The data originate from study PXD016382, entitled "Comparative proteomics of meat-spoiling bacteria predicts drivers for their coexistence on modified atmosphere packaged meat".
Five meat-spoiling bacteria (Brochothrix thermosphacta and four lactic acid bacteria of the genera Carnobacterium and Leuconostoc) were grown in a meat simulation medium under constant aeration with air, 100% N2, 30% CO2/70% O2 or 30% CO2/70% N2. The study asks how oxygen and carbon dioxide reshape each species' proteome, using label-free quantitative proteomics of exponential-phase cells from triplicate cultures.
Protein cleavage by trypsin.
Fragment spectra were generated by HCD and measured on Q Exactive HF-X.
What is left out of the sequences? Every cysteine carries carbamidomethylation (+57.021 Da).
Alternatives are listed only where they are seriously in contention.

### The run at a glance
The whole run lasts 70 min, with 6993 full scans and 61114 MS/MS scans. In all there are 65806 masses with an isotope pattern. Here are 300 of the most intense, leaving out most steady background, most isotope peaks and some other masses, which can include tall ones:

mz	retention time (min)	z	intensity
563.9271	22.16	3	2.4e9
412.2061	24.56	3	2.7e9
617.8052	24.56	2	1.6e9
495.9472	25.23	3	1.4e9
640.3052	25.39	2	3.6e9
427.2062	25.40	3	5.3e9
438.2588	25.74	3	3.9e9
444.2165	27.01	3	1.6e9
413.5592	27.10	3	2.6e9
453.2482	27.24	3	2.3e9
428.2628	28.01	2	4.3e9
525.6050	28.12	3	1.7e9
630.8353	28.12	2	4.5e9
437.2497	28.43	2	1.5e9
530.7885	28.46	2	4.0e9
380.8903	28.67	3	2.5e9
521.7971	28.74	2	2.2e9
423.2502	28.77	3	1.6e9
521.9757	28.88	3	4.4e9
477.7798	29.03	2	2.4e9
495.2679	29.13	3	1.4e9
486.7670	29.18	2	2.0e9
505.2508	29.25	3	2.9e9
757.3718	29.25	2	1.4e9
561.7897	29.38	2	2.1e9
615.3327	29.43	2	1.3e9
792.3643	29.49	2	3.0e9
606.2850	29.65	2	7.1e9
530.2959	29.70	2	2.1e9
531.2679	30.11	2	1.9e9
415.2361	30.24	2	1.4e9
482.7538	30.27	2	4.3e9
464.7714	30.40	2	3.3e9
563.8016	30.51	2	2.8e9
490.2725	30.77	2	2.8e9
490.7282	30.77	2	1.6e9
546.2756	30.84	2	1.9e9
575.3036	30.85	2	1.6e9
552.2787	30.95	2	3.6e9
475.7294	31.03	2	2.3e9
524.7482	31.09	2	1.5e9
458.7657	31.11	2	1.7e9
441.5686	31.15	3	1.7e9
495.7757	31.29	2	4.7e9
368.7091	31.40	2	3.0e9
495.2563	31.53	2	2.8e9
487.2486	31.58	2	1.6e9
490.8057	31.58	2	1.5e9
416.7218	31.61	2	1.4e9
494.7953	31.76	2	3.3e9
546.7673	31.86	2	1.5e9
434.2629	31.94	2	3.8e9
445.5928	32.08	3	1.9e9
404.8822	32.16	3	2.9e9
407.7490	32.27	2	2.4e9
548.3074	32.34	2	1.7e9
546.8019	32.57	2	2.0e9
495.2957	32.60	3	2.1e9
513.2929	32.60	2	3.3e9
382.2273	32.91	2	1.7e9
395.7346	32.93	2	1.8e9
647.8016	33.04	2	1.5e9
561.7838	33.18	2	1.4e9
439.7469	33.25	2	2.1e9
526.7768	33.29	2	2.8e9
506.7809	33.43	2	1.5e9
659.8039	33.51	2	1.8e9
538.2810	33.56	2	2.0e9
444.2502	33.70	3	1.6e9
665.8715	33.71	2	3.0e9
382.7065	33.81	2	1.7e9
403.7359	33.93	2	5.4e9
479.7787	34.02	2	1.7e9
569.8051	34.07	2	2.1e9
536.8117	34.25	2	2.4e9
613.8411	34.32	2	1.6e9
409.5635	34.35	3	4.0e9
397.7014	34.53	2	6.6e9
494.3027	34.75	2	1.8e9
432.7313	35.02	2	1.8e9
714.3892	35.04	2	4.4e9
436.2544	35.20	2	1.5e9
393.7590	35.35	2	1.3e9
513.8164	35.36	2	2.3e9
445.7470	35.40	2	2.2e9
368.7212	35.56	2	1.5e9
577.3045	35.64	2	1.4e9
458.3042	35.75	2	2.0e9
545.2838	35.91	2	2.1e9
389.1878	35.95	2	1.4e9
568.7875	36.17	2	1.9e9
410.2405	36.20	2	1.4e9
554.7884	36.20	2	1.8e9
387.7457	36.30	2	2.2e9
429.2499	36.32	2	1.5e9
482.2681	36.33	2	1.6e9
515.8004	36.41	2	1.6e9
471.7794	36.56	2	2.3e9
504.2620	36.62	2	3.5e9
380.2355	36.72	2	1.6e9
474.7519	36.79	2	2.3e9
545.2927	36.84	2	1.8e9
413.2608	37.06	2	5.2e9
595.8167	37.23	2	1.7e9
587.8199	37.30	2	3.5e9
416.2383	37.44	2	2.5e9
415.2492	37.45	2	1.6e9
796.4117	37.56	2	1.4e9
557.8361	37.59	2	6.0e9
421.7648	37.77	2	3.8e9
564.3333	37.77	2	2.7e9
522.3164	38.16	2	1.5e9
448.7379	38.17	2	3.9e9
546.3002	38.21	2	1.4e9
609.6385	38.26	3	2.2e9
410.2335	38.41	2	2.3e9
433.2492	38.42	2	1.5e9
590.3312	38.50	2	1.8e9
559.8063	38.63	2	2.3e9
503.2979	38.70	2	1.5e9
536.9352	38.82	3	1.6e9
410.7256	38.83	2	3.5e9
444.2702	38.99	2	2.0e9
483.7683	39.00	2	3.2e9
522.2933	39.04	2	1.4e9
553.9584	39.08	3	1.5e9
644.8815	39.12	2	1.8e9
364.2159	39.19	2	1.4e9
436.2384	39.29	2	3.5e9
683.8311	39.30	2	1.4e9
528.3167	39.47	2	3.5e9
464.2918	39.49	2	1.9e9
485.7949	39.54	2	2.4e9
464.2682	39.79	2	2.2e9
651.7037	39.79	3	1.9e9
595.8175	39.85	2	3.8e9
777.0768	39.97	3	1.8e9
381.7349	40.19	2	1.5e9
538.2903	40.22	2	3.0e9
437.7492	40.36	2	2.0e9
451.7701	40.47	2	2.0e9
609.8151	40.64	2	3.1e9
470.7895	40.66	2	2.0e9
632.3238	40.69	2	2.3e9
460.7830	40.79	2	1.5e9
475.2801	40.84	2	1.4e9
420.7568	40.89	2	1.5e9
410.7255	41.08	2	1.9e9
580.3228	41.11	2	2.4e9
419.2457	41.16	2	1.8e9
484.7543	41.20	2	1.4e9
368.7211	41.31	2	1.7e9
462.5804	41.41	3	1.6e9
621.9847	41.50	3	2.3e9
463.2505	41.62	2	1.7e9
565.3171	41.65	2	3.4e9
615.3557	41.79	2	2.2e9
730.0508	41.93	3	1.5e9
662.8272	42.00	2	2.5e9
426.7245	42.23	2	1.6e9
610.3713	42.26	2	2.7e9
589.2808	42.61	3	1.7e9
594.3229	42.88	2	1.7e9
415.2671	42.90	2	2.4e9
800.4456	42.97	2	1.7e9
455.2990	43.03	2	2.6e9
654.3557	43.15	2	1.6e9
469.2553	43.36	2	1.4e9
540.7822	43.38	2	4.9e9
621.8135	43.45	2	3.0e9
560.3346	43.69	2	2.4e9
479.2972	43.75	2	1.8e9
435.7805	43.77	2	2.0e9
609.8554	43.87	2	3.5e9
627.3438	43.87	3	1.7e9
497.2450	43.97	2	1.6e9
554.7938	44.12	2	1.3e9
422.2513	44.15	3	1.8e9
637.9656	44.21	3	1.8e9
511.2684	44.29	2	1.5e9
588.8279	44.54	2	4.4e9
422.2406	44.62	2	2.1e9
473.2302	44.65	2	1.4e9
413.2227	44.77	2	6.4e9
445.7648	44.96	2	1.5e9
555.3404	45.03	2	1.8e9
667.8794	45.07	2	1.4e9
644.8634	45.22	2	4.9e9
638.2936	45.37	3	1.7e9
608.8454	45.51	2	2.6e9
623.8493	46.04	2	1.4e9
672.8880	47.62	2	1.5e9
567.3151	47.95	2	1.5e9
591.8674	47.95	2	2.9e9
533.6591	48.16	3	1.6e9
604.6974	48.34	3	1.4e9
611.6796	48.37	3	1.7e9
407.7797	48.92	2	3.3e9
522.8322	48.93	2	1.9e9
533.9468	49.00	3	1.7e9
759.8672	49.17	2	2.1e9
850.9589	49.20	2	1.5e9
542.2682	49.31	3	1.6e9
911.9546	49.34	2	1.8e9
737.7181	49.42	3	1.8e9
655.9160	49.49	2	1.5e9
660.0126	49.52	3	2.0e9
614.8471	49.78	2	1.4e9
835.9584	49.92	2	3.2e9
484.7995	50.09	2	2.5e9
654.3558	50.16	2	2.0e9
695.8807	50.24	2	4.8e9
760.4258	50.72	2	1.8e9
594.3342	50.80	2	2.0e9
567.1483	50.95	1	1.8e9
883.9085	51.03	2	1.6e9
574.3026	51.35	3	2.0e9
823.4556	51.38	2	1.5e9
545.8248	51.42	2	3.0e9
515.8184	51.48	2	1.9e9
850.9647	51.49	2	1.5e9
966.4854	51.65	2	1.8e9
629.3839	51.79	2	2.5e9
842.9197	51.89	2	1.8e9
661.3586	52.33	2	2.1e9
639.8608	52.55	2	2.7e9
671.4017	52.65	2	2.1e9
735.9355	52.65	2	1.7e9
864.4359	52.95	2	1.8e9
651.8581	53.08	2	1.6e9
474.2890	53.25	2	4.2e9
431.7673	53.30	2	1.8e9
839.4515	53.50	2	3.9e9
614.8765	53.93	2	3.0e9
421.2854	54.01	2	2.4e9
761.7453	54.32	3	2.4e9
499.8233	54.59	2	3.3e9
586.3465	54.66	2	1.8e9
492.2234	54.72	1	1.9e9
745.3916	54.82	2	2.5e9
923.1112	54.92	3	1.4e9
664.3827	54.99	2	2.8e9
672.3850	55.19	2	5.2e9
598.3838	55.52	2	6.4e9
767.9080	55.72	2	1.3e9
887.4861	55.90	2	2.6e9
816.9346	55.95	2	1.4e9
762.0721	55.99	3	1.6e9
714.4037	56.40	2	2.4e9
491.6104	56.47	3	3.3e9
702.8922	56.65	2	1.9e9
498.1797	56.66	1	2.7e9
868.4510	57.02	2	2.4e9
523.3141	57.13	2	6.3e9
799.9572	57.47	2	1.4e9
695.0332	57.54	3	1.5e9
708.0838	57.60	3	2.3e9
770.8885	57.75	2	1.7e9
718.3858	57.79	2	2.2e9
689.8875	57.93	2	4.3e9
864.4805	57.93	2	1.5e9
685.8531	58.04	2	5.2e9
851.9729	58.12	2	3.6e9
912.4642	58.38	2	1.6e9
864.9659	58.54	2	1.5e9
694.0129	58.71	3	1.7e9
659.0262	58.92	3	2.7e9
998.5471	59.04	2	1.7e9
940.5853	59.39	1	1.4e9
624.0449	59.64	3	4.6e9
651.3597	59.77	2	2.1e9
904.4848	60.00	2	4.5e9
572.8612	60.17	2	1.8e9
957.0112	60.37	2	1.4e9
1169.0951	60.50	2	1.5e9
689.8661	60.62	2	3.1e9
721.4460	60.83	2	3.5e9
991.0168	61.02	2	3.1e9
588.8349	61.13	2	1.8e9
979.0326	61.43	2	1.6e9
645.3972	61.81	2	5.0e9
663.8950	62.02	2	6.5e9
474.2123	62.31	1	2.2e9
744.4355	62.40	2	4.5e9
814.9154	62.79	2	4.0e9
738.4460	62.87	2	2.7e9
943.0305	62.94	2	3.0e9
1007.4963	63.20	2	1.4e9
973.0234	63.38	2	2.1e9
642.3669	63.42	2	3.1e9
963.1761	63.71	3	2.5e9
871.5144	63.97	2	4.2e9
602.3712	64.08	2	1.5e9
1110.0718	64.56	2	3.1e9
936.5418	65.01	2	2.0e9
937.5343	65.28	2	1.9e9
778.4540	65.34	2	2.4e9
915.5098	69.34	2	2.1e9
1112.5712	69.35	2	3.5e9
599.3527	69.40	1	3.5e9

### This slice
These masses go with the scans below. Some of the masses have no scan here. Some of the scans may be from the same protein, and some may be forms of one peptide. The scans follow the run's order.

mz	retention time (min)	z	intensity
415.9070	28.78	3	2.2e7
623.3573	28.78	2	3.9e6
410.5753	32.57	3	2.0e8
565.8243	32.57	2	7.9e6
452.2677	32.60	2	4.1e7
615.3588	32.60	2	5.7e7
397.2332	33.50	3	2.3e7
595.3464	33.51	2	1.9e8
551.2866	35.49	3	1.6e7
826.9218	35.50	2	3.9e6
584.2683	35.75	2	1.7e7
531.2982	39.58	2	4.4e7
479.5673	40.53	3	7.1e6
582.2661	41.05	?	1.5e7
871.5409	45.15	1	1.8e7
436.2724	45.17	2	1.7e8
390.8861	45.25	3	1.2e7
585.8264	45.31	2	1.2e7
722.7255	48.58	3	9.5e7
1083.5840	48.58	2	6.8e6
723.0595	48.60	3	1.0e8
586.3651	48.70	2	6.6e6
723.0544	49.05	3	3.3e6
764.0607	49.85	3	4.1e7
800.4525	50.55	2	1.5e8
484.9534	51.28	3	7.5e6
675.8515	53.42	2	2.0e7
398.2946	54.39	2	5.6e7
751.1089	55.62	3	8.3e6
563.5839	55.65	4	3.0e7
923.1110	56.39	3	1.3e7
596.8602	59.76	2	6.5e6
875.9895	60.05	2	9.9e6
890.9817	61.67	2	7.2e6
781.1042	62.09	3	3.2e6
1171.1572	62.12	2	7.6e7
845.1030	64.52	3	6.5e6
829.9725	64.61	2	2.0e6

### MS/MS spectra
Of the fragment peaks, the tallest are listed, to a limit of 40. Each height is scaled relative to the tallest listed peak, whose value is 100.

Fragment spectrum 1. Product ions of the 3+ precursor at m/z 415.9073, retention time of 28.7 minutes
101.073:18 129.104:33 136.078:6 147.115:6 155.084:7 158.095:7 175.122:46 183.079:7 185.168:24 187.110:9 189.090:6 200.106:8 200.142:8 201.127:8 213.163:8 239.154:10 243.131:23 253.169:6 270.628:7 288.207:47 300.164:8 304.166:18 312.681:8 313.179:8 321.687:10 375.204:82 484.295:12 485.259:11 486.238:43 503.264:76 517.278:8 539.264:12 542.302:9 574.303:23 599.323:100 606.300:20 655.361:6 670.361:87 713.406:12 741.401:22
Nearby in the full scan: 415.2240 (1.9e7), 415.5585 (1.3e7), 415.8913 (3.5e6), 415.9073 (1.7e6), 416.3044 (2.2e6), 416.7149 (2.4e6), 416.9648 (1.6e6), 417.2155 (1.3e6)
Assignments: y1 +K at 147.12, y6 at 606.30, y10++ at 517.28, b2 +VL at 213.16, y2-NH3 at 187.11, a2 at 185.17
Potential peptides:
* VLEVAKPGM[Oxidation]TGK, 90%
Source protein: Xaa-Pro peptidase family protein (MX635_06960, A0AAW8R9L9)

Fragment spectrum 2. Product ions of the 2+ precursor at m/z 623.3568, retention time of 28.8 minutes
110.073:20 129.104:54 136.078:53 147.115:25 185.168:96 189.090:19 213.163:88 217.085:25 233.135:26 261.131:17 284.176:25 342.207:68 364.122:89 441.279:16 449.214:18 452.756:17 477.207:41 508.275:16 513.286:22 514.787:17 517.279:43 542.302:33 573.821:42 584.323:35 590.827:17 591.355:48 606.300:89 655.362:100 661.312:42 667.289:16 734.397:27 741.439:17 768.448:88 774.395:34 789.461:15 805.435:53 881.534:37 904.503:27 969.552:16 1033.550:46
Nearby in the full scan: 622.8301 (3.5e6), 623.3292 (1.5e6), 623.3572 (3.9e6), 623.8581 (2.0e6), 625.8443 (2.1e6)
Same neutral mass as scan 1, in a different charge state and at about the same time. Recurring here: that scan's b2, y1, y6 and y10++.
Assignments: y1 +K at 147.12, y6 at 606.30, y7 +K at 734.40, y8 +A at 805.44, y9 +V at 904.50, y9++ at 452.76, y10 +E at 1033.55, y10++ at 517.28, y11++ +L at 573.82, b2 +VL at 213.16, b3 +E at 342.21, b4 +V at 441.28, y1-H2O at 129.10, y6-CH4SO at 542.30, y8-CH4SO at 741.44, y10-CH4SO at 969.55, y10-H2O++ at 508.28, a2 at 185.17, precursor-CH4SO++ at 591.36
Potential peptides:
* VLEVAKPGM[Oxidation]TGK, 99%
Source protein: Xaa-Pro peptidase family protein (MX635_06960, A0AAW8R9L9)
Probably co-isolated: SEM[Oxidation]IIAATQHK (2+, m/z 622.83): b2 at 217.09, y2 at 284.18, b3 at 364.12, b4 at 477.21, y4 at 513.29, y5 at 584.32, y6 at 655.36, y7 at 768.45, y8 at 881.53

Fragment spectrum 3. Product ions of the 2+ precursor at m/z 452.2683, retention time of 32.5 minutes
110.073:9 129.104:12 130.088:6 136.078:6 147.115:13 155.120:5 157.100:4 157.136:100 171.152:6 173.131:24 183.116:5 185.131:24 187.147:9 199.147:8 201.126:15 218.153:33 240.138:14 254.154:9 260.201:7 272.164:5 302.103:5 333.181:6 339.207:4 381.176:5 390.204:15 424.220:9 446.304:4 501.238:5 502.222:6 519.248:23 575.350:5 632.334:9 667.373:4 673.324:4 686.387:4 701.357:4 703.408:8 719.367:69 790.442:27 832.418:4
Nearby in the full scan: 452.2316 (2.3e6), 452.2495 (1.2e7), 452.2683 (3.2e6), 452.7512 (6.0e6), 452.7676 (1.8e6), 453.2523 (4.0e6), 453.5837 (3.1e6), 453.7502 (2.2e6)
Assignments: y1 +K at 147.12, y2 +L at 260.20, y4 +SV at 446.30, y5 +E at 575.35, y6 +Q at 703.41, y7 +S at 790.44, b2 +IS at 201.13, y1-H2O at 129.10, y1-NH3 at 130.09, y6-NH3 at 686.39, b2-H2O at 183.12, a2 at 173.13
Potential peptides:
* ISQESVLK, 99%
Source protein: TlyA family RNA methyltransferase (CKN69_12610, A0A7Z8G4D0)

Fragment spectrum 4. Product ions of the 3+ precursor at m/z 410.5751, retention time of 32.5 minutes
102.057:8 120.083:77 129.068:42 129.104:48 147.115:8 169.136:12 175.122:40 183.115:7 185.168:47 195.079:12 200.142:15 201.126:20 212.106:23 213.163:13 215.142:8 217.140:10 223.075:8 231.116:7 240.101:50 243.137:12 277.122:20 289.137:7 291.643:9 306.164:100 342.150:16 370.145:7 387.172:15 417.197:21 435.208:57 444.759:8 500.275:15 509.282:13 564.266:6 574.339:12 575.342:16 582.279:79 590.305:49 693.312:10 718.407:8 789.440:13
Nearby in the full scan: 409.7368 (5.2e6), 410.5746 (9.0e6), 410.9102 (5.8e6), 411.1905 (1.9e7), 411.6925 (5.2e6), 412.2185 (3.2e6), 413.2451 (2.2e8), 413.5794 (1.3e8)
Compared with scan 2, this peptide measures about 16.00 Da lighter. Shared peaks include scan 2's b2 and y1. Moved by the same mass, divided by the ion's charge: scan 2's y6 to 590.31, y7 to 718.41, y8 to 789.44, y9++ to 444.76, y10++ to 509.28.
Assignments: y1 +K at 147.12, y6 at 590.31, y7 +K at 718.41, y8 +A at 789.44, y9++ +V at 444.76, y10++ +E at 509.28, b2 +VL at 213.16, y1-H2O at 129.10, y10-H2O++ at 500.28, a2 at 185.17, E immonium at 102.06
Potential peptides:
* VLEVAKPGMTGK, 90%
Source protein: Xaa-Pro peptidase family protein (MX635_06960, A0AAW8R9L9)

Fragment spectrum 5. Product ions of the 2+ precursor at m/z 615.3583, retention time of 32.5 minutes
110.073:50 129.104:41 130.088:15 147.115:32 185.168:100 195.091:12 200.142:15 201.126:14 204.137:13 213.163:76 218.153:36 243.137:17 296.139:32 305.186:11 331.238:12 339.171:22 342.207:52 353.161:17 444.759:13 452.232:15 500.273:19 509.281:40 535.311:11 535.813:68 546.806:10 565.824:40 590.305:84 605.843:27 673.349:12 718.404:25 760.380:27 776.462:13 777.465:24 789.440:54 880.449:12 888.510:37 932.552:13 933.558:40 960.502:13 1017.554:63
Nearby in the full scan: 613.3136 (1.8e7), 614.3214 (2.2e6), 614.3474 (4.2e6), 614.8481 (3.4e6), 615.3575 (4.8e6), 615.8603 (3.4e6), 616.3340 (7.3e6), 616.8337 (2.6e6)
Same neutral mass as scan 4, in a different charge state and at about the same time. Recurring here: scan 4's b2, y1, y6, y7, y8, y9++ and y10++.
Assignments: y1 +K at 147.12, y2 +G at 204.14, y3 +T at 305.19, y6 +PGM at 590.31, y7 +K at 718.40, y8 +A at 789.44, y9 +V at 888.51, y9++ at 444.76, y10 +E at 1017.55, y10++ at 509.28, y11++ +L at 565.82, b2 +VL at 213.16, b3 +E at 342.21, y1-H2O at 129.10, y1-NH3 at 130.09, y10-H2O++ at 500.27, b8-NH3 at 777.47, a2 at 185.17, internal-AK at 200.14, internal-LE at 243.14
Potential peptides:
* VLEVAKPGMTGK, 99%
Source protein: Xaa-Pro peptidase family protein (MX635_06960, A0AAW8R9L9)

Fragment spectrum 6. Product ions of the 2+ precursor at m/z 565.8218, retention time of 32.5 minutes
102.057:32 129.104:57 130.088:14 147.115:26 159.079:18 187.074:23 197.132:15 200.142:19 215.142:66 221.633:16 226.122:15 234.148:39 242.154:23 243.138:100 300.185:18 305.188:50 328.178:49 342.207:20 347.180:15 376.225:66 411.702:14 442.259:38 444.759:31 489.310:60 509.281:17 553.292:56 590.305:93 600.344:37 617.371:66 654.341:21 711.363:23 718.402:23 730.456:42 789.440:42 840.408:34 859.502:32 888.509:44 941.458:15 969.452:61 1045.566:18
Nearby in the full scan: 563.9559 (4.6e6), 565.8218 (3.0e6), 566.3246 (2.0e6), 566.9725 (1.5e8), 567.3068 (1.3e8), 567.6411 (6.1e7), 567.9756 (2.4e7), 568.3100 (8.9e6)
Relative to scan 5, the neutral mass is about 99.07 Da lighter. The two peak together, so the shorter may have broken off the longer in the ion source. Recurring here: scan 5's y1, y3, y6, y7, y8, y9, y9++ and y10++. Shifted by that mass: that scan's b3 to 243.14 (b2 here).
Assignments: y1 +K at 147.12, y3 +TG at 305.19, y6 +PGM at 590.31, y7 +K at 718.40, y8 +A at 789.44, y9 +V at 888.51, y9++ at 444.76, y10++ +E at 509.28, b2 +LE at 243.14, b3 +V at 342.21, y1-H2O at 129.10, y1-NH3 at 130.09, a2 at 215.14, E immonium at 102.06
Potential peptides:
* LEVAKPGMTGK, 99%
Source protein: Xaa-Pro peptidase family protein (MX635_06960, A0AAW8R9L9)

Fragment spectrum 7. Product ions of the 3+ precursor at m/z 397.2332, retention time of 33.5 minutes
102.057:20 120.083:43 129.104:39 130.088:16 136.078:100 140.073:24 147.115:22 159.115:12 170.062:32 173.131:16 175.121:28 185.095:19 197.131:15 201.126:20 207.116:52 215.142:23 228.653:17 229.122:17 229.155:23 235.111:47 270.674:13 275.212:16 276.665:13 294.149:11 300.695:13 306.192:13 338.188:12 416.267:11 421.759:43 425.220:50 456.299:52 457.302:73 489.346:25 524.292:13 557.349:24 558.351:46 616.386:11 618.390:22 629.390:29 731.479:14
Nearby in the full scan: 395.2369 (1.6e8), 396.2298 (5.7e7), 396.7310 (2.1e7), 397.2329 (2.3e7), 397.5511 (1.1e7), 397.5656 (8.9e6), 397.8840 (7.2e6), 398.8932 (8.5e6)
Assignments: y1 +K at 147.12, y2 +K at 275.21, y4 +TI at 489.35, y5 +E at 618.39, y6 +I at 731.48, y1-H2O at 129.10, y1-NH3 at 130.09, y5-H2O++ at 300.70, y7-H2O++ at 421.76, a1 at 102.06
Potential peptides:
* ETVEIETIKK, 98%
Source protein: Xaa-Pro peptidase family protein (MX635_06960, A0AAW8R9L9)

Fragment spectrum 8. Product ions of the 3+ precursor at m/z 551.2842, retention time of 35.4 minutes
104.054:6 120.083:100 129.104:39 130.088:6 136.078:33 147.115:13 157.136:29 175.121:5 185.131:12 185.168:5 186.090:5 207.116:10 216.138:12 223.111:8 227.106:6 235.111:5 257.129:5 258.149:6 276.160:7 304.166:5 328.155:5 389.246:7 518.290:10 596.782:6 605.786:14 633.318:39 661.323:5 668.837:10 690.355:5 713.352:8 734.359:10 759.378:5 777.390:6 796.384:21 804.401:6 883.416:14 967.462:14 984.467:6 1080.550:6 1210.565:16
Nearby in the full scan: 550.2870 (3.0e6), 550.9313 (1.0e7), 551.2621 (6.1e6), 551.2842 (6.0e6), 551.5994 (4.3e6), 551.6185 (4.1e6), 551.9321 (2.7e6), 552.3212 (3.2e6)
Assignments: y1 +R at 175.12, y2 +E at 304.17, y5 +EKE at 690.36, y6 +N at 804.40, y7 +Y at 967.46, y8 +I at 1080.55, y10++ +GQ at 633.32, y11++ +A at 668.84, y12++ +M at 734.36, b2 +AI at 185.13, a2 at 157.14, internal-AGQ at 257.13, M immonium at 104.05, Y immonium at 136.08
Potential peptides:
* AIMAGQIYNEKEER, 99%
Source protein: TlyA family RNA methyltransferase (CKN69_12610, A0A7Z8G4D0)

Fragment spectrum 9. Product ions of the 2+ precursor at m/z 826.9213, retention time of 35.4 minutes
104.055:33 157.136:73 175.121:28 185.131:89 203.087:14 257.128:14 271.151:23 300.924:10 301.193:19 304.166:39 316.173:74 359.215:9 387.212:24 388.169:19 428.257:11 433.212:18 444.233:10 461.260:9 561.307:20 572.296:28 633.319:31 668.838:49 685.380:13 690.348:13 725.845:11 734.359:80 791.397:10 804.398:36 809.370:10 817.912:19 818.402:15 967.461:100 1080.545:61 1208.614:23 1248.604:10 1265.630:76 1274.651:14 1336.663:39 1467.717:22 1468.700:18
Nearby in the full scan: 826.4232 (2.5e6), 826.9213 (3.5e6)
Assignments: y1 +R at 175.12, y2 +E at 304.17, y3 +E at 433.21, y4 +K at 561.31, y5 +E at 690.35, y6 +N at 804.40, y7 +Y at 967.46, y8 +I at 1080.55, y9 +Q at 1208.61, y10 +G at 1265.63, y10++ at 633.32, y11 +A at 1336.66, y11++ at 668.84, y12 +M at 1467.72, y12++ at 734.36, b2 +AI at 185.13, b3 +M at 316.17, b4 +A at 387.21, b5 +G at 444.23, b6 +Q at 572.30, b7 +I at 685.38, y10-NH3 at 1248.60, y12-NH3++ at 725.85, a2 at 157.14, a4 at 359.22, precursor-NH3++ at 817.91, internal-MA at 203.09, internal-AGQ at 257.13, internal-MAGQ at 388.17, M immonium at 104.06
Potential peptides:
* AIMAGQIYNEKEER isolated at M+1, 99%
Source protein: TlyA family RNA methyltransferase (CKN69_12610, A0A7Z8G4D0)

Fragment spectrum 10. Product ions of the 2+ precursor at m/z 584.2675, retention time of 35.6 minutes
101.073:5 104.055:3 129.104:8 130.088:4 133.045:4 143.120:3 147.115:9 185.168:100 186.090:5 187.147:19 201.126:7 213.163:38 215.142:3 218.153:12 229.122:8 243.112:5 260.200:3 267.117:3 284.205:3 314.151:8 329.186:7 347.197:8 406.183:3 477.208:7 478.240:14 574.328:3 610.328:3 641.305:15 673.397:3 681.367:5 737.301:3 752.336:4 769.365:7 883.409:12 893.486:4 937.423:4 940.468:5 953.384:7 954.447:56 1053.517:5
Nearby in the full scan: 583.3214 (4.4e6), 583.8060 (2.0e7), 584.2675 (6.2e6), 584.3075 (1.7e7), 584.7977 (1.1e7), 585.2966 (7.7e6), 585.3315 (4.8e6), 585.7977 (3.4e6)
Assignments: y1 +K at 147.12, y6 at 953.38, b2 +TI at 215.14, y1-NH3 at 130.09, a2 at 187.15
Potential peptides:
* TICWYCHK, 85%
Source protein: Thymidine kinase (tdk, A0AAW8R956)

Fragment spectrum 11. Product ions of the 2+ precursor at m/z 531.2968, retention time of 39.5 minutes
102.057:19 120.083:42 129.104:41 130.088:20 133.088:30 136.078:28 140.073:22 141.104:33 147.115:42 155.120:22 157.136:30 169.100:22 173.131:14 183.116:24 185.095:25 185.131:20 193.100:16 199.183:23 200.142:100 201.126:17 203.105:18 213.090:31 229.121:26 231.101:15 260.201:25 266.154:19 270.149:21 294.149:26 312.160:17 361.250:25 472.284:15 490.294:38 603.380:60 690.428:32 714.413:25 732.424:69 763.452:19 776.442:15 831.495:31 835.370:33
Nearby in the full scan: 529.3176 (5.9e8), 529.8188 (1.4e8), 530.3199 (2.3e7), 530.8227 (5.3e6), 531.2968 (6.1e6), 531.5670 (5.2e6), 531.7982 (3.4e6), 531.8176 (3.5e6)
Compared with scan 7, this peptide measures about 128.10 Da lighter. Shared peaks include that scan's y1. Moved by the same mass: that scan's y4 to 361.25 (y3 here), y5 to 490.29 (y4 here), y6 to 603.38 (y5 here).
Assignments: y1 +K at 147.12, y2 +I at 260.20, y3 +T at 361.25, y4 +E at 490.29, y5 +I at 603.38, y6 +E at 732.42, y7 +V at 831.50, b2 +ET at 231.10, y1-H2O at 129.10, y1-NH3 at 130.09, y4-H2O at 472.28, y6-H2O at 714.41, b2-H2O at 213.09, b3-H2O at 312.16, a1 at 102.06, a2 at 203.11
Potential peptides:
* ETVEIETIK, 99%
Source protein: Xaa-Pro peptidase family protein (MX635_06960, A0AAW8R9L9)

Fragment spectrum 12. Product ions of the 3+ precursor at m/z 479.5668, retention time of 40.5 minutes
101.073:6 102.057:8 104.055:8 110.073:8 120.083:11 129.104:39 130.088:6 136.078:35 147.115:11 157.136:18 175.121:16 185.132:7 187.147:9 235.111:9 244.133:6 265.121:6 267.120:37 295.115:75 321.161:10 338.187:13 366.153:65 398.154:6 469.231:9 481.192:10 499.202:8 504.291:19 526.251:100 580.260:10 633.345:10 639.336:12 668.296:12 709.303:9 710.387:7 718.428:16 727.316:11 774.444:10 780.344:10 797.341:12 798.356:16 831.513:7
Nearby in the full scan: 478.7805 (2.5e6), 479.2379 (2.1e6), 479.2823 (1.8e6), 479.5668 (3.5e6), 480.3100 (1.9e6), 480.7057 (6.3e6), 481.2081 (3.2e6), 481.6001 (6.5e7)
Assignments: y1 +R at 175.12, y2 +Y at 338.19, y3 +M at 469.23, y4 +G at 526.25, y5 +I at 639.34, b3 +EMH at 398.15, b4 +T at 499.20, b6 +VE at 727.32, b7 +A at 798.36, y2-NH3 at 321.16, b4-H2O at 481.19, b5-H2O at 580.26, b6-H2O at 709.30, b7-H2O at 780.34, a1 at 102.06, internal-AI-CO at 157.14, internal-AI at 185.13, internal-MY-CO at 267.12, internal-MY at 295.12, M immonium at 104.06, H immonium at 110.07, Y immonium at 136.08
Potential peptides:
* EMHTVEAIGMYR, 99%
Source protein: MarR family transcriptional regulator (MX635_10660, A0A2R7ZZI1)

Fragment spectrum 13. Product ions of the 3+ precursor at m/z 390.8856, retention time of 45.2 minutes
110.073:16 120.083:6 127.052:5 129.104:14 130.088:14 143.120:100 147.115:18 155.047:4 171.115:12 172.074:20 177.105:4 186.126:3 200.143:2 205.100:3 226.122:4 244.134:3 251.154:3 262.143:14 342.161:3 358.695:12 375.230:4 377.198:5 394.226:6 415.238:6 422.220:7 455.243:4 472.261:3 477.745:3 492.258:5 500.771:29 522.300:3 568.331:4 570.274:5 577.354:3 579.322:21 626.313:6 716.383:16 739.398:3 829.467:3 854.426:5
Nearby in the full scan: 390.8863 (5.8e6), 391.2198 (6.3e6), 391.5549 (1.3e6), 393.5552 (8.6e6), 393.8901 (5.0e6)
Assignments: y1 +K at 147.12, y2 +D at 262.14, y3 +L at 375.23, y4 +F at 522.30, y5 +G at 579.32, y6 +H at 716.38, y6++ at 358.70, y7 +L at 829.47, y7++ at 415.24, y8++ +N at 472.26, y9++ +G at 500.77, b2 +GL at 171.12, y1-H2O at 129.10, y1-NH3 at 130.09, y2-H2O at 244.13, y9-NH3++ at 492.26, a2 at 143.12, a3 at 200.14, internal-GN at 172.07, internal-GF-CO at 177.11, internal-GF at 205.10, internal-LH at 251.15, internal-HGF at 342.16, internal-GNLH at 422.22, internal-LHGF at 455.24, H immonium at 110.07, F immonium at 120.08
Potential peptides:
* GLGNLHGFLDK, 99%
Source protein: MarR family transcriptional regulator (MX635_10660, A0A2R7ZZI1)

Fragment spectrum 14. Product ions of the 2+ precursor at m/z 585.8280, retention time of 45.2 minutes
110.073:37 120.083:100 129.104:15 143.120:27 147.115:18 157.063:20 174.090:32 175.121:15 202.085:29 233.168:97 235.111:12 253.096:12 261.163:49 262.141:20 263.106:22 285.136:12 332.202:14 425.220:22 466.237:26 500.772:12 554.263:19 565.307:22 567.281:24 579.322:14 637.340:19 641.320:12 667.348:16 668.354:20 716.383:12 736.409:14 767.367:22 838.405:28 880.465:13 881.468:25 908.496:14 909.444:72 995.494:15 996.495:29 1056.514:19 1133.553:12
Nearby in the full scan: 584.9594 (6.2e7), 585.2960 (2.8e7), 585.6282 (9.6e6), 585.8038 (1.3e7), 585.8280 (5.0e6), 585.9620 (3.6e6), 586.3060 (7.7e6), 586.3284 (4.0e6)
The same neutral mass as scan 13, at another charge and at about the same time. Recurring here: that scan's y1, y2, y5, y6 and y9++.
Assignments: y1 +K at 147.12, y2 +D at 262.14, y5 +GFL at 579.32, y6 +H at 716.38, y9++ +GNL at 500.77, y1-H2O at 129.10, a2 at 143.12, H immonium at 110.07, F immonium at 120.08
Potential peptides:
* GLGNLHGFLDK, 99%
Source protein: MarR family transcriptional regulator (MX635_10660, A0A2R7ZZI1)
Probably co-isolated: IFAASDVGFDK (2+, m/z 585.31): b2 at 261.16, b3 at 332.20, y4 at 466.24, y5 at 565.31, y7 at 767.37, y8 at 838.41, y9 at 909.44, y10 at 1056.51

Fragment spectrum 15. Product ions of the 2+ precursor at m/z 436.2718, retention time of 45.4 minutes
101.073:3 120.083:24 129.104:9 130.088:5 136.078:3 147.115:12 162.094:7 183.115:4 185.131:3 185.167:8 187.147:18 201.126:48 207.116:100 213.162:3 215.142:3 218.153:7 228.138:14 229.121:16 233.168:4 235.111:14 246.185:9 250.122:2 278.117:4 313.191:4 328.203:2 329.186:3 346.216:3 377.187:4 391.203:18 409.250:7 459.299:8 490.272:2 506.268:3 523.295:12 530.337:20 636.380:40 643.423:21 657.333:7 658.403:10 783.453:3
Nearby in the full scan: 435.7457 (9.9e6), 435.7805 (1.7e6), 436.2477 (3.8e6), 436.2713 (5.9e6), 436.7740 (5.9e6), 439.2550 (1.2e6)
Assignments: y1 +K at 147.12, y2 +A at 218.15, y3 +Q at 346.22, y4 +L at 459.30, y5 +A at 530.34, y6 +L at 643.42, b2 +DL at 229.12, y1-H2O at 129.10, y1-NH3 at 130.09, y3-H2O at 328.20, y3-NH3 at 329.19, b6-H2O at 636.38, a2 at 201.13, internal-ALQ at 313.19, Q immonium at 101.07
Potential peptides:
* DLLALQAK, 99%
Source protein: Large-conductance mechanosensitive channel (mscL, A0A2R8A3B7)

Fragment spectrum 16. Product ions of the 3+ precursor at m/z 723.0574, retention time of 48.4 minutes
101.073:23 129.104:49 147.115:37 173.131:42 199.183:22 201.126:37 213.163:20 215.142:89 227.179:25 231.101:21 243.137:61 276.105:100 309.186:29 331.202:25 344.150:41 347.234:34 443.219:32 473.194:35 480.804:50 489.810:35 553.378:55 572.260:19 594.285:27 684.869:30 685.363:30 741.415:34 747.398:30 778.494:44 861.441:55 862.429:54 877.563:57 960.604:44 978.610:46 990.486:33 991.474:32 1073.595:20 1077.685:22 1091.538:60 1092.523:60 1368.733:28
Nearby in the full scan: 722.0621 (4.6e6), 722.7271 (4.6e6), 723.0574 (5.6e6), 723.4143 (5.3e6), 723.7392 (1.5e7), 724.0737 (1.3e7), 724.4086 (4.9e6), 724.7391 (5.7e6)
Assignments: y1 +K at 147.12, y3 +SP at 331.20, y13 at 1368.73, y13++ at 684.87, y14++ +I at 741.42, b2 +IE at 243.14, b4 +DD at 473.19, y1-H2O at 129.10, a2 at 215.14, internal-DDL at 344.15, internal-DDLV at 443.22
Potential peptides:
* IEDDLVITSTGNEVIVHSPK isolated at M+1, 90%
Source protein: Xaa-Pro peptidase family protein (MX635_06960, A0AAW8R9L9)

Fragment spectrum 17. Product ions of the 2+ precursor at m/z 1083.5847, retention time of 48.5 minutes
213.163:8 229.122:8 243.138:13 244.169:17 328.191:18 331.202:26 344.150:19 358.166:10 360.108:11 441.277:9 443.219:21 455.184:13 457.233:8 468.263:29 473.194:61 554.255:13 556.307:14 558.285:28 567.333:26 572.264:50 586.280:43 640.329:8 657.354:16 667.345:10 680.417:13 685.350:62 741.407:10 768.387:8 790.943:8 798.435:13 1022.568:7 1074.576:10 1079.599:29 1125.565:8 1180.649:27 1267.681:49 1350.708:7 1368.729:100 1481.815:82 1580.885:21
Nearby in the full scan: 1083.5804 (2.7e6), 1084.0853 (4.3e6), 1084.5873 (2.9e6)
Assignments: y2 +PK at 244.17, y3 +S at 331.20, y4 +H at 468.26, y5 +V at 567.33, y6 +I at 680.42, y9 +NEV at 1022.57, y10 +G at 1079.60, y11 +T at 1180.65, y12 +S at 1267.68, y13 +T at 1368.73, y14 +I at 1481.82, y14++ at 741.41, y15 +V at 1580.89, y15++ at 790.94, b2 +IE at 243.14, b3 +D at 358.17, b4 +D at 473.19, b5 +L at 586.28, b6 +V at 685.35, b7 +I at 798.44, y13-H2O at 1350.71, b4-H2O at 455.18, a5 at 558.29, a6 at 657.35, precursor-H2O++ at 1074.58, internal-LV at 213.16, internal-DL at 229.12, internal-DLV at 328.19, internal-DDL at 344.15, internal-EDD at 360.11, internal-DLVI at 441.28, internal-DDLV at 443.22
Potential peptides:
* IEDDLVITSTGNEVIVHSPK, 99%
Source protein: Xaa-Pro peptidase family protein (MX635_06960, A0AAW8R9L9)

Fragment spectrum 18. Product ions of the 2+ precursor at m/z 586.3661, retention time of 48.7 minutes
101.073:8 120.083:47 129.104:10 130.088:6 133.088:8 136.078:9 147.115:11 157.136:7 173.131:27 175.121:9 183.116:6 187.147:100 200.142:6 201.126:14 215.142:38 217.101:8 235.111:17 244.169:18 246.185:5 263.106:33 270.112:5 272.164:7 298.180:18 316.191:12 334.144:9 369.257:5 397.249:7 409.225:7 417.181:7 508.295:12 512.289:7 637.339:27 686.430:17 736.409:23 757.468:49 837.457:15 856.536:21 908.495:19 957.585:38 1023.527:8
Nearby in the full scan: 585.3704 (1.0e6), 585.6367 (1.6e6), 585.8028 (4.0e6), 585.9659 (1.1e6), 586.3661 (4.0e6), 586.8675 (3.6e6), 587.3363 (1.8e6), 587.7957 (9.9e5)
Assignments: y1 +K at 147.12, y2 +V at 246.19, y6 at 686.43, y7 +A at 757.47, y8 +V at 856.54, y9 +T at 957.59, b2 +TL at 215.14, b3 +T at 316.19, y1-H2O at 129.10, y1-NH3 at 130.09, b3-H2O at 298.18, b4-H2O at 397.25, a2 at 187.15, internal-TV-CO at 173.13, internal-TV-H2O at 183.12, internal-TV at 201.13, internal-TVA at 272.16
Potential peptides:
* TLTVAVNNLVK, 99%
Source protein: MarR family transcriptional regulator (MX635_10660, A0A2R7ZZI1)

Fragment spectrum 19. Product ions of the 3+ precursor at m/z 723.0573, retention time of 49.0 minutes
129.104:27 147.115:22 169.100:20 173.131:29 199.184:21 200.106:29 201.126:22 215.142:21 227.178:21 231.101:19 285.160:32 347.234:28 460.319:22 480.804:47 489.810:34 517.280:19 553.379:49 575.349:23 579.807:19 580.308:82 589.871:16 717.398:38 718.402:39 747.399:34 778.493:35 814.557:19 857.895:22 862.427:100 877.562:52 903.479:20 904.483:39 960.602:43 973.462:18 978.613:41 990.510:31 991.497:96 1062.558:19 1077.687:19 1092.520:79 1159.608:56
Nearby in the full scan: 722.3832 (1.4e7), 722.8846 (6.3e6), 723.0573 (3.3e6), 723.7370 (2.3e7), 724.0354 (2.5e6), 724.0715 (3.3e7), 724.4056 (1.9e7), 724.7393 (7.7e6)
Assignments: y1 +K at 147.12, y10-NH3 at 1062.56, a2 at 215.14
Potential peptides:
* IEDDLVITSTGNEVIVHSPK isolated at M+1, 30%
Source protein: Xaa-Pro peptidase family protein (MX635_06960, A0AAW8R9L9), if the peptide is right

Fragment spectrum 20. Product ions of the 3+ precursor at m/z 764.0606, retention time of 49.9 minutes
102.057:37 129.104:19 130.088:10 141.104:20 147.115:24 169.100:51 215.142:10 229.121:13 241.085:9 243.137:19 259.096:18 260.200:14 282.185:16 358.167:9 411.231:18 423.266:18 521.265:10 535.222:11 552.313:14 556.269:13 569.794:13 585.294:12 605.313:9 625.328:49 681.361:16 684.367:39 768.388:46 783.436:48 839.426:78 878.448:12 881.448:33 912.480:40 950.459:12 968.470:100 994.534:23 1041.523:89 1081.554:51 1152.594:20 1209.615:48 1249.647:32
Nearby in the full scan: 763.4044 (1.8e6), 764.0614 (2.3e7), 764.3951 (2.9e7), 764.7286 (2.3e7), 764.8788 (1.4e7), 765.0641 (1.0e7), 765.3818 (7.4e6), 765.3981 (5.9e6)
Assignments: y1 +K at 147.12, y2 +L at 260.20, y3 +Y at 423.27, y4 +E at 552.31, y5 +E at 681.36, y6 +S at 768.39, y7 +A at 839.43, y8 +E at 968.47, y9 +I at 1081.55, y10 +A at 1152.59, y11 +P at 1249.65, y11++ at 625.33, b5 at 585.29, b6 +V at 684.37, b7 +V at 783.44, b8 +E at 912.48, b9 +E at 1041.52, b9++ at 521.27, b10++ +P at 569.79, b11 +A at 1209.62, b11++ at 605.31, y1-H2O at 129.10, y1-NH3 at 130.09, y8-H2O at 950.46, internal-PA-CO at 141.10, internal-PA at 169.10, internal-IE-CO at 215.14, internal-EV at 229.12, internal-EE-H2O at 241.09, internal-IE at 243.14, internal-EE at 259.10, internal-PAI at 282.19, internal-EEV at 358.17, internal-EPAI at 411.23, internal-PTEEV at 556.27, E immonium at 102.06
Potential peptides:
* KPTEEVVEEPAIEASEEYLK, 99%
Source protein: Large-conductance mechanosensitive channel (mscL, A0A2R8A3B7)

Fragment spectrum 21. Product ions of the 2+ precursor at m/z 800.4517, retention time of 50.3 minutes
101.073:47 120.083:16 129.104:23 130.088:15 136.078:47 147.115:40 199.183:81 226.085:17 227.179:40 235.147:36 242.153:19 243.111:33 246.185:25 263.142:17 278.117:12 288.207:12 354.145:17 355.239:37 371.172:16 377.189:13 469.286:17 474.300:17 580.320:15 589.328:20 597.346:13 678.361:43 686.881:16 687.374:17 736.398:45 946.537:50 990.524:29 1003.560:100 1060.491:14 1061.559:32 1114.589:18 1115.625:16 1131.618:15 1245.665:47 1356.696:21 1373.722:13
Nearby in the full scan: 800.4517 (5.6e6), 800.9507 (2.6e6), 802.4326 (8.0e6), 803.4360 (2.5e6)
Assignments: y1 +K at 147.12, y2 +V at 246.19, y4 +EV at 474.30, y5 +D at 589.33, y6 +F at 736.40, y8 +PI at 946.54, y9 +G at 1003.56, y10 +Q at 1131.62, y11 +N at 1245.67, y12 +Q at 1373.72, b2 +II at 227.18, b3 +Q at 355.24, b4 +N at 469.29, b5 +Q at 597.35, y1-H2O at 129.10, y1-NH3 at 130.09, y10-NH3 at 1114.59, y12-NH3 at 1356.70, y12-H2O++ at 678.36, b5-NH3 at 580.32, a2 at 199.18, internal-IQ at 242.15, internal-QN at 243.11, internal-QNQ at 371.17, Q immonium at 101.07, F immonium at 120.08
Potential peptides:
* IIQNQGPIFDEVVK, 99%
Source protein: Xaa-Pro peptidase family protein (MX635_06960, A0AAW8R9L9)

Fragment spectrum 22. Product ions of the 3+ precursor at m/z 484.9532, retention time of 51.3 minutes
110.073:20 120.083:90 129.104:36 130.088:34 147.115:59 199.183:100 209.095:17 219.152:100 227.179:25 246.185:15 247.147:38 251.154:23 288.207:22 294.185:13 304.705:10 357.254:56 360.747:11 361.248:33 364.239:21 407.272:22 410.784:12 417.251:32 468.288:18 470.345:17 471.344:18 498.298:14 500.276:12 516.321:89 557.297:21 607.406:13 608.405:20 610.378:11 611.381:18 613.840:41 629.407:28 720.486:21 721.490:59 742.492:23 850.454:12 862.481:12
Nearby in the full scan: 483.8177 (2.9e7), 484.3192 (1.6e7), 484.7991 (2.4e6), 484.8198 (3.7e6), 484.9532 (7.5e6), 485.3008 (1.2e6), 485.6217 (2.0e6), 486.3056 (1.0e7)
Assignments: y1 +K at 147.12, y2 +V at 246.19, y8 at 862.48, y9++ +H at 500.28, y11++ +GG at 557.30, y12++ +L at 613.84, b2 +II at 227.18, y1-H2O at 129.10, y1-NH3 at 130.09, a2 at 199.18, H immonium at 110.07
Potential peptides:
* IILGGHDISGLMVK, 90%
Source protein: Large-conductance mechanosensitive channel (mscL, A0A2R8A3B7)

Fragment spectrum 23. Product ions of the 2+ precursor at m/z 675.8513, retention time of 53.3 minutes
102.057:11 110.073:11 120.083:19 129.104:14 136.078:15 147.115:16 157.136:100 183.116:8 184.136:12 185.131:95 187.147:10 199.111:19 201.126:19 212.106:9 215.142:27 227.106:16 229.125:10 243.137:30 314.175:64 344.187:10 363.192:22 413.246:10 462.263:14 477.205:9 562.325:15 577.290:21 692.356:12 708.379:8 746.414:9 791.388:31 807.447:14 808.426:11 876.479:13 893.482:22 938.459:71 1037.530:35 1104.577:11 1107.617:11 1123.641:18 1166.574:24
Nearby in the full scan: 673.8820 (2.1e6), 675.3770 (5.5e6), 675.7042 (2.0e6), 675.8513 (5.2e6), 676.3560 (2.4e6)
Assignments: y1 +K at 147.12, y3 +TD at 363.19, y4 +V at 462.26, y5 +D at 577.29, y7 +DV at 791.39, y8 +F at 938.46, y9 +V at 1037.53, y10 +E at 1166.57, b2 +AL at 185.13, b3 +E at 314.18, b4 +V at 413.25, y1-H2O at 129.10, a2 at 157.14, internal-VT-H2O at 183.12, internal-VT at 201.13, internal-FDVD at 477.21, E immonium at 102.06, F immonium at 120.08
Potential peptides:
* ALEVFDVDVTDK, 99%
Source protein: TlyA family RNA methyltransferase (CKN69_12610, A0A7Z8G4D0)
Probably co-isolated: EIHQTVVLPMALSESEIK (3+, m/z 675.37): b2 at 243.14, y6 at 692.36, b6 at 708.38, b7 at 807.45, y8 at 876.48, y10 at 1104.58

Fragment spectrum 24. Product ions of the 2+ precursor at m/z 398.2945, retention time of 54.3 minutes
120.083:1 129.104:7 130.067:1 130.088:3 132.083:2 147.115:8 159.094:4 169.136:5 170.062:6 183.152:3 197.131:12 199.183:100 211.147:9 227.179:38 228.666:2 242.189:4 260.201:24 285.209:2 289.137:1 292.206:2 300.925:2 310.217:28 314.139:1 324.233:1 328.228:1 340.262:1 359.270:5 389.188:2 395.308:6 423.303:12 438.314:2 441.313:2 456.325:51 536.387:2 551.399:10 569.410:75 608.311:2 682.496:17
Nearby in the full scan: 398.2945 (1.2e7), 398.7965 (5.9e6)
Assignments: y1 +K at 147.12, y2 +L at 260.20, y3 +V at 359.27, y4 +P at 456.33, y4++ at 228.67, y5 +L at 569.41, y5++ at 285.21, y6 +I at 682.50, b2 +LI at 227.18, b3 +L at 340.26, b5 +PV at 536.39, y1-H2O at 129.10, y1-NH3 at 130.09, y2-H2O at 242.19, y4-H2O at 438.31, a2 at 199.18, internal-PV-CO at 169.14, internal-LP-CO at 183.15, internal-PV at 197.13, internal-LP at 211.15, internal-LPV at 310.22, internal-ILP at 324.23, internal-ILPV at 423.30
Potential peptides:
* LILPVLK, 99%
Source protein: TlyA family RNA methyltransferase (CKN69_12610, A0A7Z8G4D0)

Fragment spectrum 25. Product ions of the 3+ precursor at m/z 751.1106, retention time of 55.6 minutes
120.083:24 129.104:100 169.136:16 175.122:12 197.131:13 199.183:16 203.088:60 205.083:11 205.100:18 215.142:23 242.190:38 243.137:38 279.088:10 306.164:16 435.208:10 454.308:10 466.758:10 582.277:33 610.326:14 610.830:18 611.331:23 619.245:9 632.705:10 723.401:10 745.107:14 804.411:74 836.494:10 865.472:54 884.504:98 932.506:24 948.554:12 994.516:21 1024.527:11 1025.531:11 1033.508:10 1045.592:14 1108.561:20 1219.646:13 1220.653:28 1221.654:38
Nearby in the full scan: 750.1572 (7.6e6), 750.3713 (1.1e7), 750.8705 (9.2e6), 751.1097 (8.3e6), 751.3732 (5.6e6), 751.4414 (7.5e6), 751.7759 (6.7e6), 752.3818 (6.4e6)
Assignments: y1 +R at 175.12, y7 at 804.41, y8 +K at 932.51, y8++ at 466.76, y9 +I at 1045.59, y17++ at 884.50, y18++ +K at 948.55, y18+++ at 632.71, b2 +EI at 243.14, a2 at 215.14, precursor-H2O+++ at 745.11, F immonium at 120.08
Potential peptides:
* EILKPGGDVLALIKPQFEAGR, 90%
Source protein: TlyA family RNA methyltransferase (CKN69_12610, A0A7Z8G4D0)
Probably co-isolated: FGSTNEIGIFEMR (2+, m/z 750.87): b2 at 205.10, y2 at 306.16, y3 at 435.21, y4 at 582.28, y7 at 865.47, y8 at 994.52, y9 at 1108.56

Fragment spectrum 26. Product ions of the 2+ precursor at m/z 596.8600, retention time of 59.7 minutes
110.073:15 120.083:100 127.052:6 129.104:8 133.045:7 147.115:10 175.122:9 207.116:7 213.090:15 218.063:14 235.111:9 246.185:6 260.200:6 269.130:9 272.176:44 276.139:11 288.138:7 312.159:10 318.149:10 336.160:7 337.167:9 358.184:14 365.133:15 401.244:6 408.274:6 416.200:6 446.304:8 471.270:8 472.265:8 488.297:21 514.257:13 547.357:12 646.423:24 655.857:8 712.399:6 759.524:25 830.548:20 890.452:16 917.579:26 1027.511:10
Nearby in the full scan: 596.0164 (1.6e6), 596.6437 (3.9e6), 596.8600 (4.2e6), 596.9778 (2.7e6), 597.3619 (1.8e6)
Assignments: y1 +K at 147.12, y2 +V at 246.19, y4 +SL at 446.30, y5 +T at 547.36, y6 +V at 646.42, y8 +AI at 830.55, y9 +S at 917.58, b3 +GAF at 276.14, y1-H2O at 129.10, b5-H2O at 416.20, internal-IVTS at 401.24, F immonium at 120.08
Potential peptides:
* GAFSAIVTSLVK, 99%
Source protein: Large-conductance mechanosensitive channel (mscL, A0A2R8A3B7)

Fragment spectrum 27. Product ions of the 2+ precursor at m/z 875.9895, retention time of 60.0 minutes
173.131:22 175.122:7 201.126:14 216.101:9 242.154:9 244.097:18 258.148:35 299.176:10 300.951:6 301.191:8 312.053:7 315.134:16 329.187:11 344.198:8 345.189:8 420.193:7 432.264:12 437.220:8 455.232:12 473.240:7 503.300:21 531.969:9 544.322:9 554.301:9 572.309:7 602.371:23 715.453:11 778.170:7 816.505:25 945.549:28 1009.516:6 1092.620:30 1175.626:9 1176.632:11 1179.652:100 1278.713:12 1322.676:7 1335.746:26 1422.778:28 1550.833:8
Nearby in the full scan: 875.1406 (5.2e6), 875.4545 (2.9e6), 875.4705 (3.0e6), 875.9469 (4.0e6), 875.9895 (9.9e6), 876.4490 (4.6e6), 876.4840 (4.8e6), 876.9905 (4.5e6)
Assignments: y1 +R at 175.12, y4 +SGL at 432.26, y5 +A at 503.30, y6 +V at 602.37, y7 +I at 715.45, y8 +T at 816.51, y9 +E at 945.55, y10 +F at 1092.62, y11 +S at 1179.65, y12 +V at 1278.71, y13 +G at 1335.75, y14 +S at 1422.78, y16 +GA at 1550.83, b2 +SL at 201.13, b3 +G at 258.15, b4 +A at 329.19, b6 +SG at 473.24, b7 +V at 572.31, b6-H2O at 455.23, b7-H2O at 554.30, a2 at 173.13, a4 at 301.19, internal-GAS at 216.10, internal-LGA at 242.15
Potential peptides:
* SLGASGVSFETIVASGLR, 90%
Source protein: Xaa-Pro peptidase family protein (MX635_06960, A0AAW8R9L9)

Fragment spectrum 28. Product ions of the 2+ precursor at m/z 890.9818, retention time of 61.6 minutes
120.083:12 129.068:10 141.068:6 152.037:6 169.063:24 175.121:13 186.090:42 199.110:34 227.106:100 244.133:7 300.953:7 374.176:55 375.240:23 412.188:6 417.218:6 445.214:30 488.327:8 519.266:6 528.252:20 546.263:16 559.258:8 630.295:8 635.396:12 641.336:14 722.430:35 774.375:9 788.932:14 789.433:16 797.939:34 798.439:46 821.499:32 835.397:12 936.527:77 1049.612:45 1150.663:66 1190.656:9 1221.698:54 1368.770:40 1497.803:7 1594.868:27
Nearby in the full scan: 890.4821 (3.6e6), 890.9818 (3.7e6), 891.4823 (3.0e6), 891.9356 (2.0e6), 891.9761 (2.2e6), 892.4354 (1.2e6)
Assignments: y1 +R at 175.12, y3 +SL at 375.24, y4 +I at 488.33, y5 +F at 635.40, y6 +S at 722.43, y7 +V at 821.50, y8 +D at 936.53, y9 +I at 1049.61, y10 +T at 1150.66, y11 +A at 1221.70, y12 +F at 1368.77, y13 +E at 1497.80, y14 +P at 1594.87, y14++ at 797.94, b2 +GQ at 186.09, b4 +PE at 412.19, b5 +F at 559.26, b6 +A at 630.30, y14-H2O++ at 788.93, b2-NH3 at 169.06, internal-PE-CO at 199.11, internal-PE at 227.11, internal-PEF at 374.18, internal-PEFA at 445.21, internal-PEFAT at 546.26, F immonium at 120.08, y14-H2O++ isotope at 789.43, y14++ isotope at 798.44
Potential peptides:
* GQPEFATIDVSFISLR isolated at M+1, 99%
Source protein: TlyA family RNA methyltransferase (CKN69_12610, A0A7Z8G4D0)

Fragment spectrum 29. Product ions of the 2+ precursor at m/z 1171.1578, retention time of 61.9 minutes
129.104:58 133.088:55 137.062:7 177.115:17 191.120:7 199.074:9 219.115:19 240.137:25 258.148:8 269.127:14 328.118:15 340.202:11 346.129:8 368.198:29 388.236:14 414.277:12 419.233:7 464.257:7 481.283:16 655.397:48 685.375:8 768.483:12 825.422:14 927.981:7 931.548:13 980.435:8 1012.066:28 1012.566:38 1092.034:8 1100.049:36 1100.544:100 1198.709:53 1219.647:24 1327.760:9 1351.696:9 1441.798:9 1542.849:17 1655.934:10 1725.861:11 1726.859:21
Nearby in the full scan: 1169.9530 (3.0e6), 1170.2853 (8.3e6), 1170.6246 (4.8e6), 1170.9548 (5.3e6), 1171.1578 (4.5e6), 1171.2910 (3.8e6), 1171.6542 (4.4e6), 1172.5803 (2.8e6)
Assignments: y4 at 388.24, y7 +PGI at 655.40, y8 +L at 768.48, y9 +Y at 931.55, y12 +PGI at 1198.71, y13 +E at 1327.76, y14 +N at 1441.80, y15 +T at 1542.85, y16 +I at 1655.93, y20++ at 1012.07, b2 +AF at 219.12, b7 at 685.38, a2 at 191.12, internal-PGN at 269.13, internal-VPGN at 368.20, internal-PGNVI at 481.28, y20++ isotope at 1012.57
Potential peptides:
* AFVPGNVITNEPGIYLPGIGGVR isolated at M+1, 90%

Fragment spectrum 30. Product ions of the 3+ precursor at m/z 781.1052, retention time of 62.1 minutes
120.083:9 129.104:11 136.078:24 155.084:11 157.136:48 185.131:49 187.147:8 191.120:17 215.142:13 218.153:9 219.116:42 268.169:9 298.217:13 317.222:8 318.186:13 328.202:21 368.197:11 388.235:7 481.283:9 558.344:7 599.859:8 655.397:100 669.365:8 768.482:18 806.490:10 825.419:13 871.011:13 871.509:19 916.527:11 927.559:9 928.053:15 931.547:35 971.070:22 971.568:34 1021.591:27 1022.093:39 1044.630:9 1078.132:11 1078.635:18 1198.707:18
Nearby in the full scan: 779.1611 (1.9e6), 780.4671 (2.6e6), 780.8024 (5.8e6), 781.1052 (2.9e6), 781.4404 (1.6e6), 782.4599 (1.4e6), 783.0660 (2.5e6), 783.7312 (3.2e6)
Assignments: y4 at 388.24, y6 +GI at 558.34, y7 +P at 655.40, y7++ at 328.20, y8 +L at 768.48, y9 +Y at 931.55, y10 +I at 1044.63, y12 +PG at 1198.71, y12++ at 599.86, b2 +AF at 219.12, b3 +V at 318.19, a2 at 191.12, internal-PG at 155.08, internal-IT-CO at 187.15, internal-IT at 215.14, internal-PGI at 268.17, internal-VPGN at 368.20, internal-PGNVI at 481.28, F immonium at 120.08, Y immonium at 136.08
Potential peptides:
* AFVPGNVITDEPGIYLPGIGGVR, 55%
* AFVPGNVITNEPGIYLPGIGGVR isolated at M+1, 30%
The fragments do not clearly separate these candidates.
Source protein: Xaa-Pro peptidase family protein (MX635_06960, A0AAW8R9L9) (or a close relative), if the peptide is right

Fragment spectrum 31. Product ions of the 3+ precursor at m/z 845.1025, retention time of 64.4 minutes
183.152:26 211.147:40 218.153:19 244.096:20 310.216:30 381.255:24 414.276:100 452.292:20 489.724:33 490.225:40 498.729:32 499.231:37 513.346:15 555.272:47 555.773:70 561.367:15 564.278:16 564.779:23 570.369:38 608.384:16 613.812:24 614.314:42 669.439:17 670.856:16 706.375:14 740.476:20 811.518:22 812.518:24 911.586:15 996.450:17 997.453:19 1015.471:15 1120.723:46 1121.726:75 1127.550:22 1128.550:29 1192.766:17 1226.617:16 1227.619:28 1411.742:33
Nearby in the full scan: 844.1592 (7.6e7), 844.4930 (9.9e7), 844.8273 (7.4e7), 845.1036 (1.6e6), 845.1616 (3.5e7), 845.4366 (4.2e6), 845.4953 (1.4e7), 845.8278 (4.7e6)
Assignments: b2 +NE at 244.10, b19++ at 1128.55, y9-NH3++ at 555.27
Potential peptides:
* NELFEGSQYLLIYADKIEEMK, 60%
Source protein: Thymidine kinase (tdk, A0AAW8R956), if the peptide is right

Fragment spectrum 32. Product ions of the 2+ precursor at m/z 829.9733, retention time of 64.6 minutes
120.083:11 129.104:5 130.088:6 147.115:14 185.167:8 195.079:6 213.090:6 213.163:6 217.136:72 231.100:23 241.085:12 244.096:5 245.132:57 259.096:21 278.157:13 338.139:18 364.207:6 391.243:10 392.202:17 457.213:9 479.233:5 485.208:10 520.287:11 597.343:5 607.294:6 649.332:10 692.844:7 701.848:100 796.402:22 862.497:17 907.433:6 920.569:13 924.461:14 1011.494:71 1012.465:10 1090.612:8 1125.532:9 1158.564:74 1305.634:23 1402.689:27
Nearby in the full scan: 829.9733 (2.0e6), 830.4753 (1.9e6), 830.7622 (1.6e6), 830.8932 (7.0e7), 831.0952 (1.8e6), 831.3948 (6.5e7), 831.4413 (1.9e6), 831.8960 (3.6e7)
Assignments: y1 +K at 147.12, y8 at 862.50, y10 +DI at 1090.61, b2 +IV at 213.16, y1-H2O at 129.10, y1-NH3 at 130.09, y6-NH3 at 649.33, a2 at 185.17, F immonium at 120.08
Potential peptides:
* IVDQLDIPVMAFGLK, 45%
Source protein: Thymidine kinase (tdk, A0AAW8R956), if the peptide is right

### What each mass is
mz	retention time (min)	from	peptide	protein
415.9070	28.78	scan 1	VLEVAKPGM[Oxidation]TGK	Xaa-Pro peptidase family protein (A0AAW8R9L9)
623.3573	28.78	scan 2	VLEVAKPGM[Oxidation]TGK	Xaa-Pro peptidase family protein (A0AAW8R9L9)
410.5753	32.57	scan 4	VLEVAKPGMTGK	Xaa-Pro peptidase family protein (A0AAW8R9L9)
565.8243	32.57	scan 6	LEVAKPGMTGK	Xaa-Pro peptidase family protein (A0AAW8R9L9)
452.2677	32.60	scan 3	ISQESVLK	TlyA family RNA methyltransferase (A0A7Z8G4D0)
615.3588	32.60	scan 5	VLEVAKPGMTGK	Xaa-Pro peptidase family protein (A0AAW8R9L9)
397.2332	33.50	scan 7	ETVEIETIKK	Xaa-Pro peptidase family protein (A0AAW8R9L9)
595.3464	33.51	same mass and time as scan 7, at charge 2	ETVEIETIKK	Xaa-Pro peptidase family protein (A0AAW8R9L9)
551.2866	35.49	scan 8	AIMAGQIYNEKEER	TlyA family RNA methyltransferase (A0A7Z8G4D0)
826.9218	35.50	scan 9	AIMAGQIYNEKEER isolated at M+1	TlyA family RNA methyltransferase (A0A7Z8G4D0)
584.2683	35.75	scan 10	TICWYCHK	tdk
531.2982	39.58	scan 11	ETVEIETIK	Xaa-Pro peptidase family protein (A0AAW8R9L9)
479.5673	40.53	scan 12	EMHTVEAIGMYR	MarR family transcriptional regulator (A0A2R7ZZI1)
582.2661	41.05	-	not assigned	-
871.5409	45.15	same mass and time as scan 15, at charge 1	DLLALQAK	mscL
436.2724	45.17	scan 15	DLLALQAK	mscL
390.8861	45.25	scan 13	GLGNLHGFLDK	MarR family transcriptional regulator (A0A2R7ZZI1)
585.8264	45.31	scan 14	GLGNLHGFLDK	MarR family transcriptional regulator (A0A2R7ZZI1)
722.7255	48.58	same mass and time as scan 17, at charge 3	IEDDLVITSTGNEVIVHSPK	Xaa-Pro peptidase family protein (A0AAW8R9L9)
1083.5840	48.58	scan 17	IEDDLVITSTGNEVIVHSPK	Xaa-Pro peptidase family protein (A0AAW8R9L9)
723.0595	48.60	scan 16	IEDDLVITSTGNEVIVHSPK isolated at M+1	Xaa-Pro peptidase family protein (A0AAW8R9L9)
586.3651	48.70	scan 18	TLTVAVNNLVK	MarR family transcriptional regulator (A0A2R7ZZI1)
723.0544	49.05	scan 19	IEDDLVITSTGNEVIVHSPK isolated at M+1 (only a guess)	Xaa-Pro peptidase family protein (A0AAW8R9L9), if the peptide is right
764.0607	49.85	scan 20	KPTEEVVEEPAIEASEEYLK	mscL
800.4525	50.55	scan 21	IIQNQGPIFDEVVK	Xaa-Pro peptidase family protein (A0AAW8R9L9)
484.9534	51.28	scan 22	IILGGHDISGLMVK	mscL
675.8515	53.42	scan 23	ALEVFDVDVTDK	TlyA family RNA methyltransferase (A0A7Z8G4D0)
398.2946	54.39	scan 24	LILPVLK	TlyA family RNA methyltransferase (A0A7Z8G4D0)
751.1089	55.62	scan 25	EILKPGGDVLALIKPQFEAGR	TlyA family RNA methyltransferase (A0A7Z8G4D0)
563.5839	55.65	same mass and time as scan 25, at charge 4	EILKPGGDVLALIKPQFEAGR	TlyA family RNA methyltransferase (A0A7Z8G4D0)
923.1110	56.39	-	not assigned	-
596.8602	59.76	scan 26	GAFSAIVTSLVK	mscL
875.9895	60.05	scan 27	SLGASGVSFETIVASGLR	Xaa-Pro peptidase family protein (A0AAW8R9L9)
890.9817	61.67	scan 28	GQPEFATIDVSFISLR isolated at M+1	TlyA family RNA methyltransferase (A0A7Z8G4D0)
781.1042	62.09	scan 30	AFVPGNVITDEPGIYLPGIGGVR (uncertain)	Xaa-Pro peptidase family protein (A0AAW8R9L9) (or a close relative), if the peptide is right
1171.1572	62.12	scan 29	AFVPGNVITNEPGIYLPGIGGVR isolated at M+1	-
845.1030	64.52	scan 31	NELFEGSQYLLIYADKIEEMK (uncertain)	tdk, if the peptide is right
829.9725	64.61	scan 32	IVDQLDIPVMAFGLK (only a guess)	tdk, if the peptide is right

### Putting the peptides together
- Scans 1, 2, 4, 5, 6, 7, 11, 16, 17, 21 and 27: 7 peptides of Xaa-Pro peptidase family protein (MX635_06960, A0AAW8R9L9). These scans cover residues 68-81, 131-140, 175-192, 253-264 and 331-350 of its 355 residues. Scans 19 and 30 may belong here too.
- Scans 3, 8, 9, 23, 24, 25 and 28: 6 peptides of TlyA family RNA methyltransferase (CKN69_12610, A0A7Z8G4D0). These scans cover residues 25-38, 46-53, 72-83 and 146-189 of its 272 residues.
- Scans 12, 13, 14 and 18: 3 peptides of MarR family transcriptional regulator (MX635_10660, A0A2R7ZZI1). These scans cover residues 39-50, 67-77 and 134-144 of its 153 residues.
- Scans 15, 20, 22 and 26: 4 peptides of Large-conductance mechanosensitive channel (mscL, A0A2R8A3B7). These scans cover residues 29-40, 49-62, 103-122 and 126-133 of its 138 residues.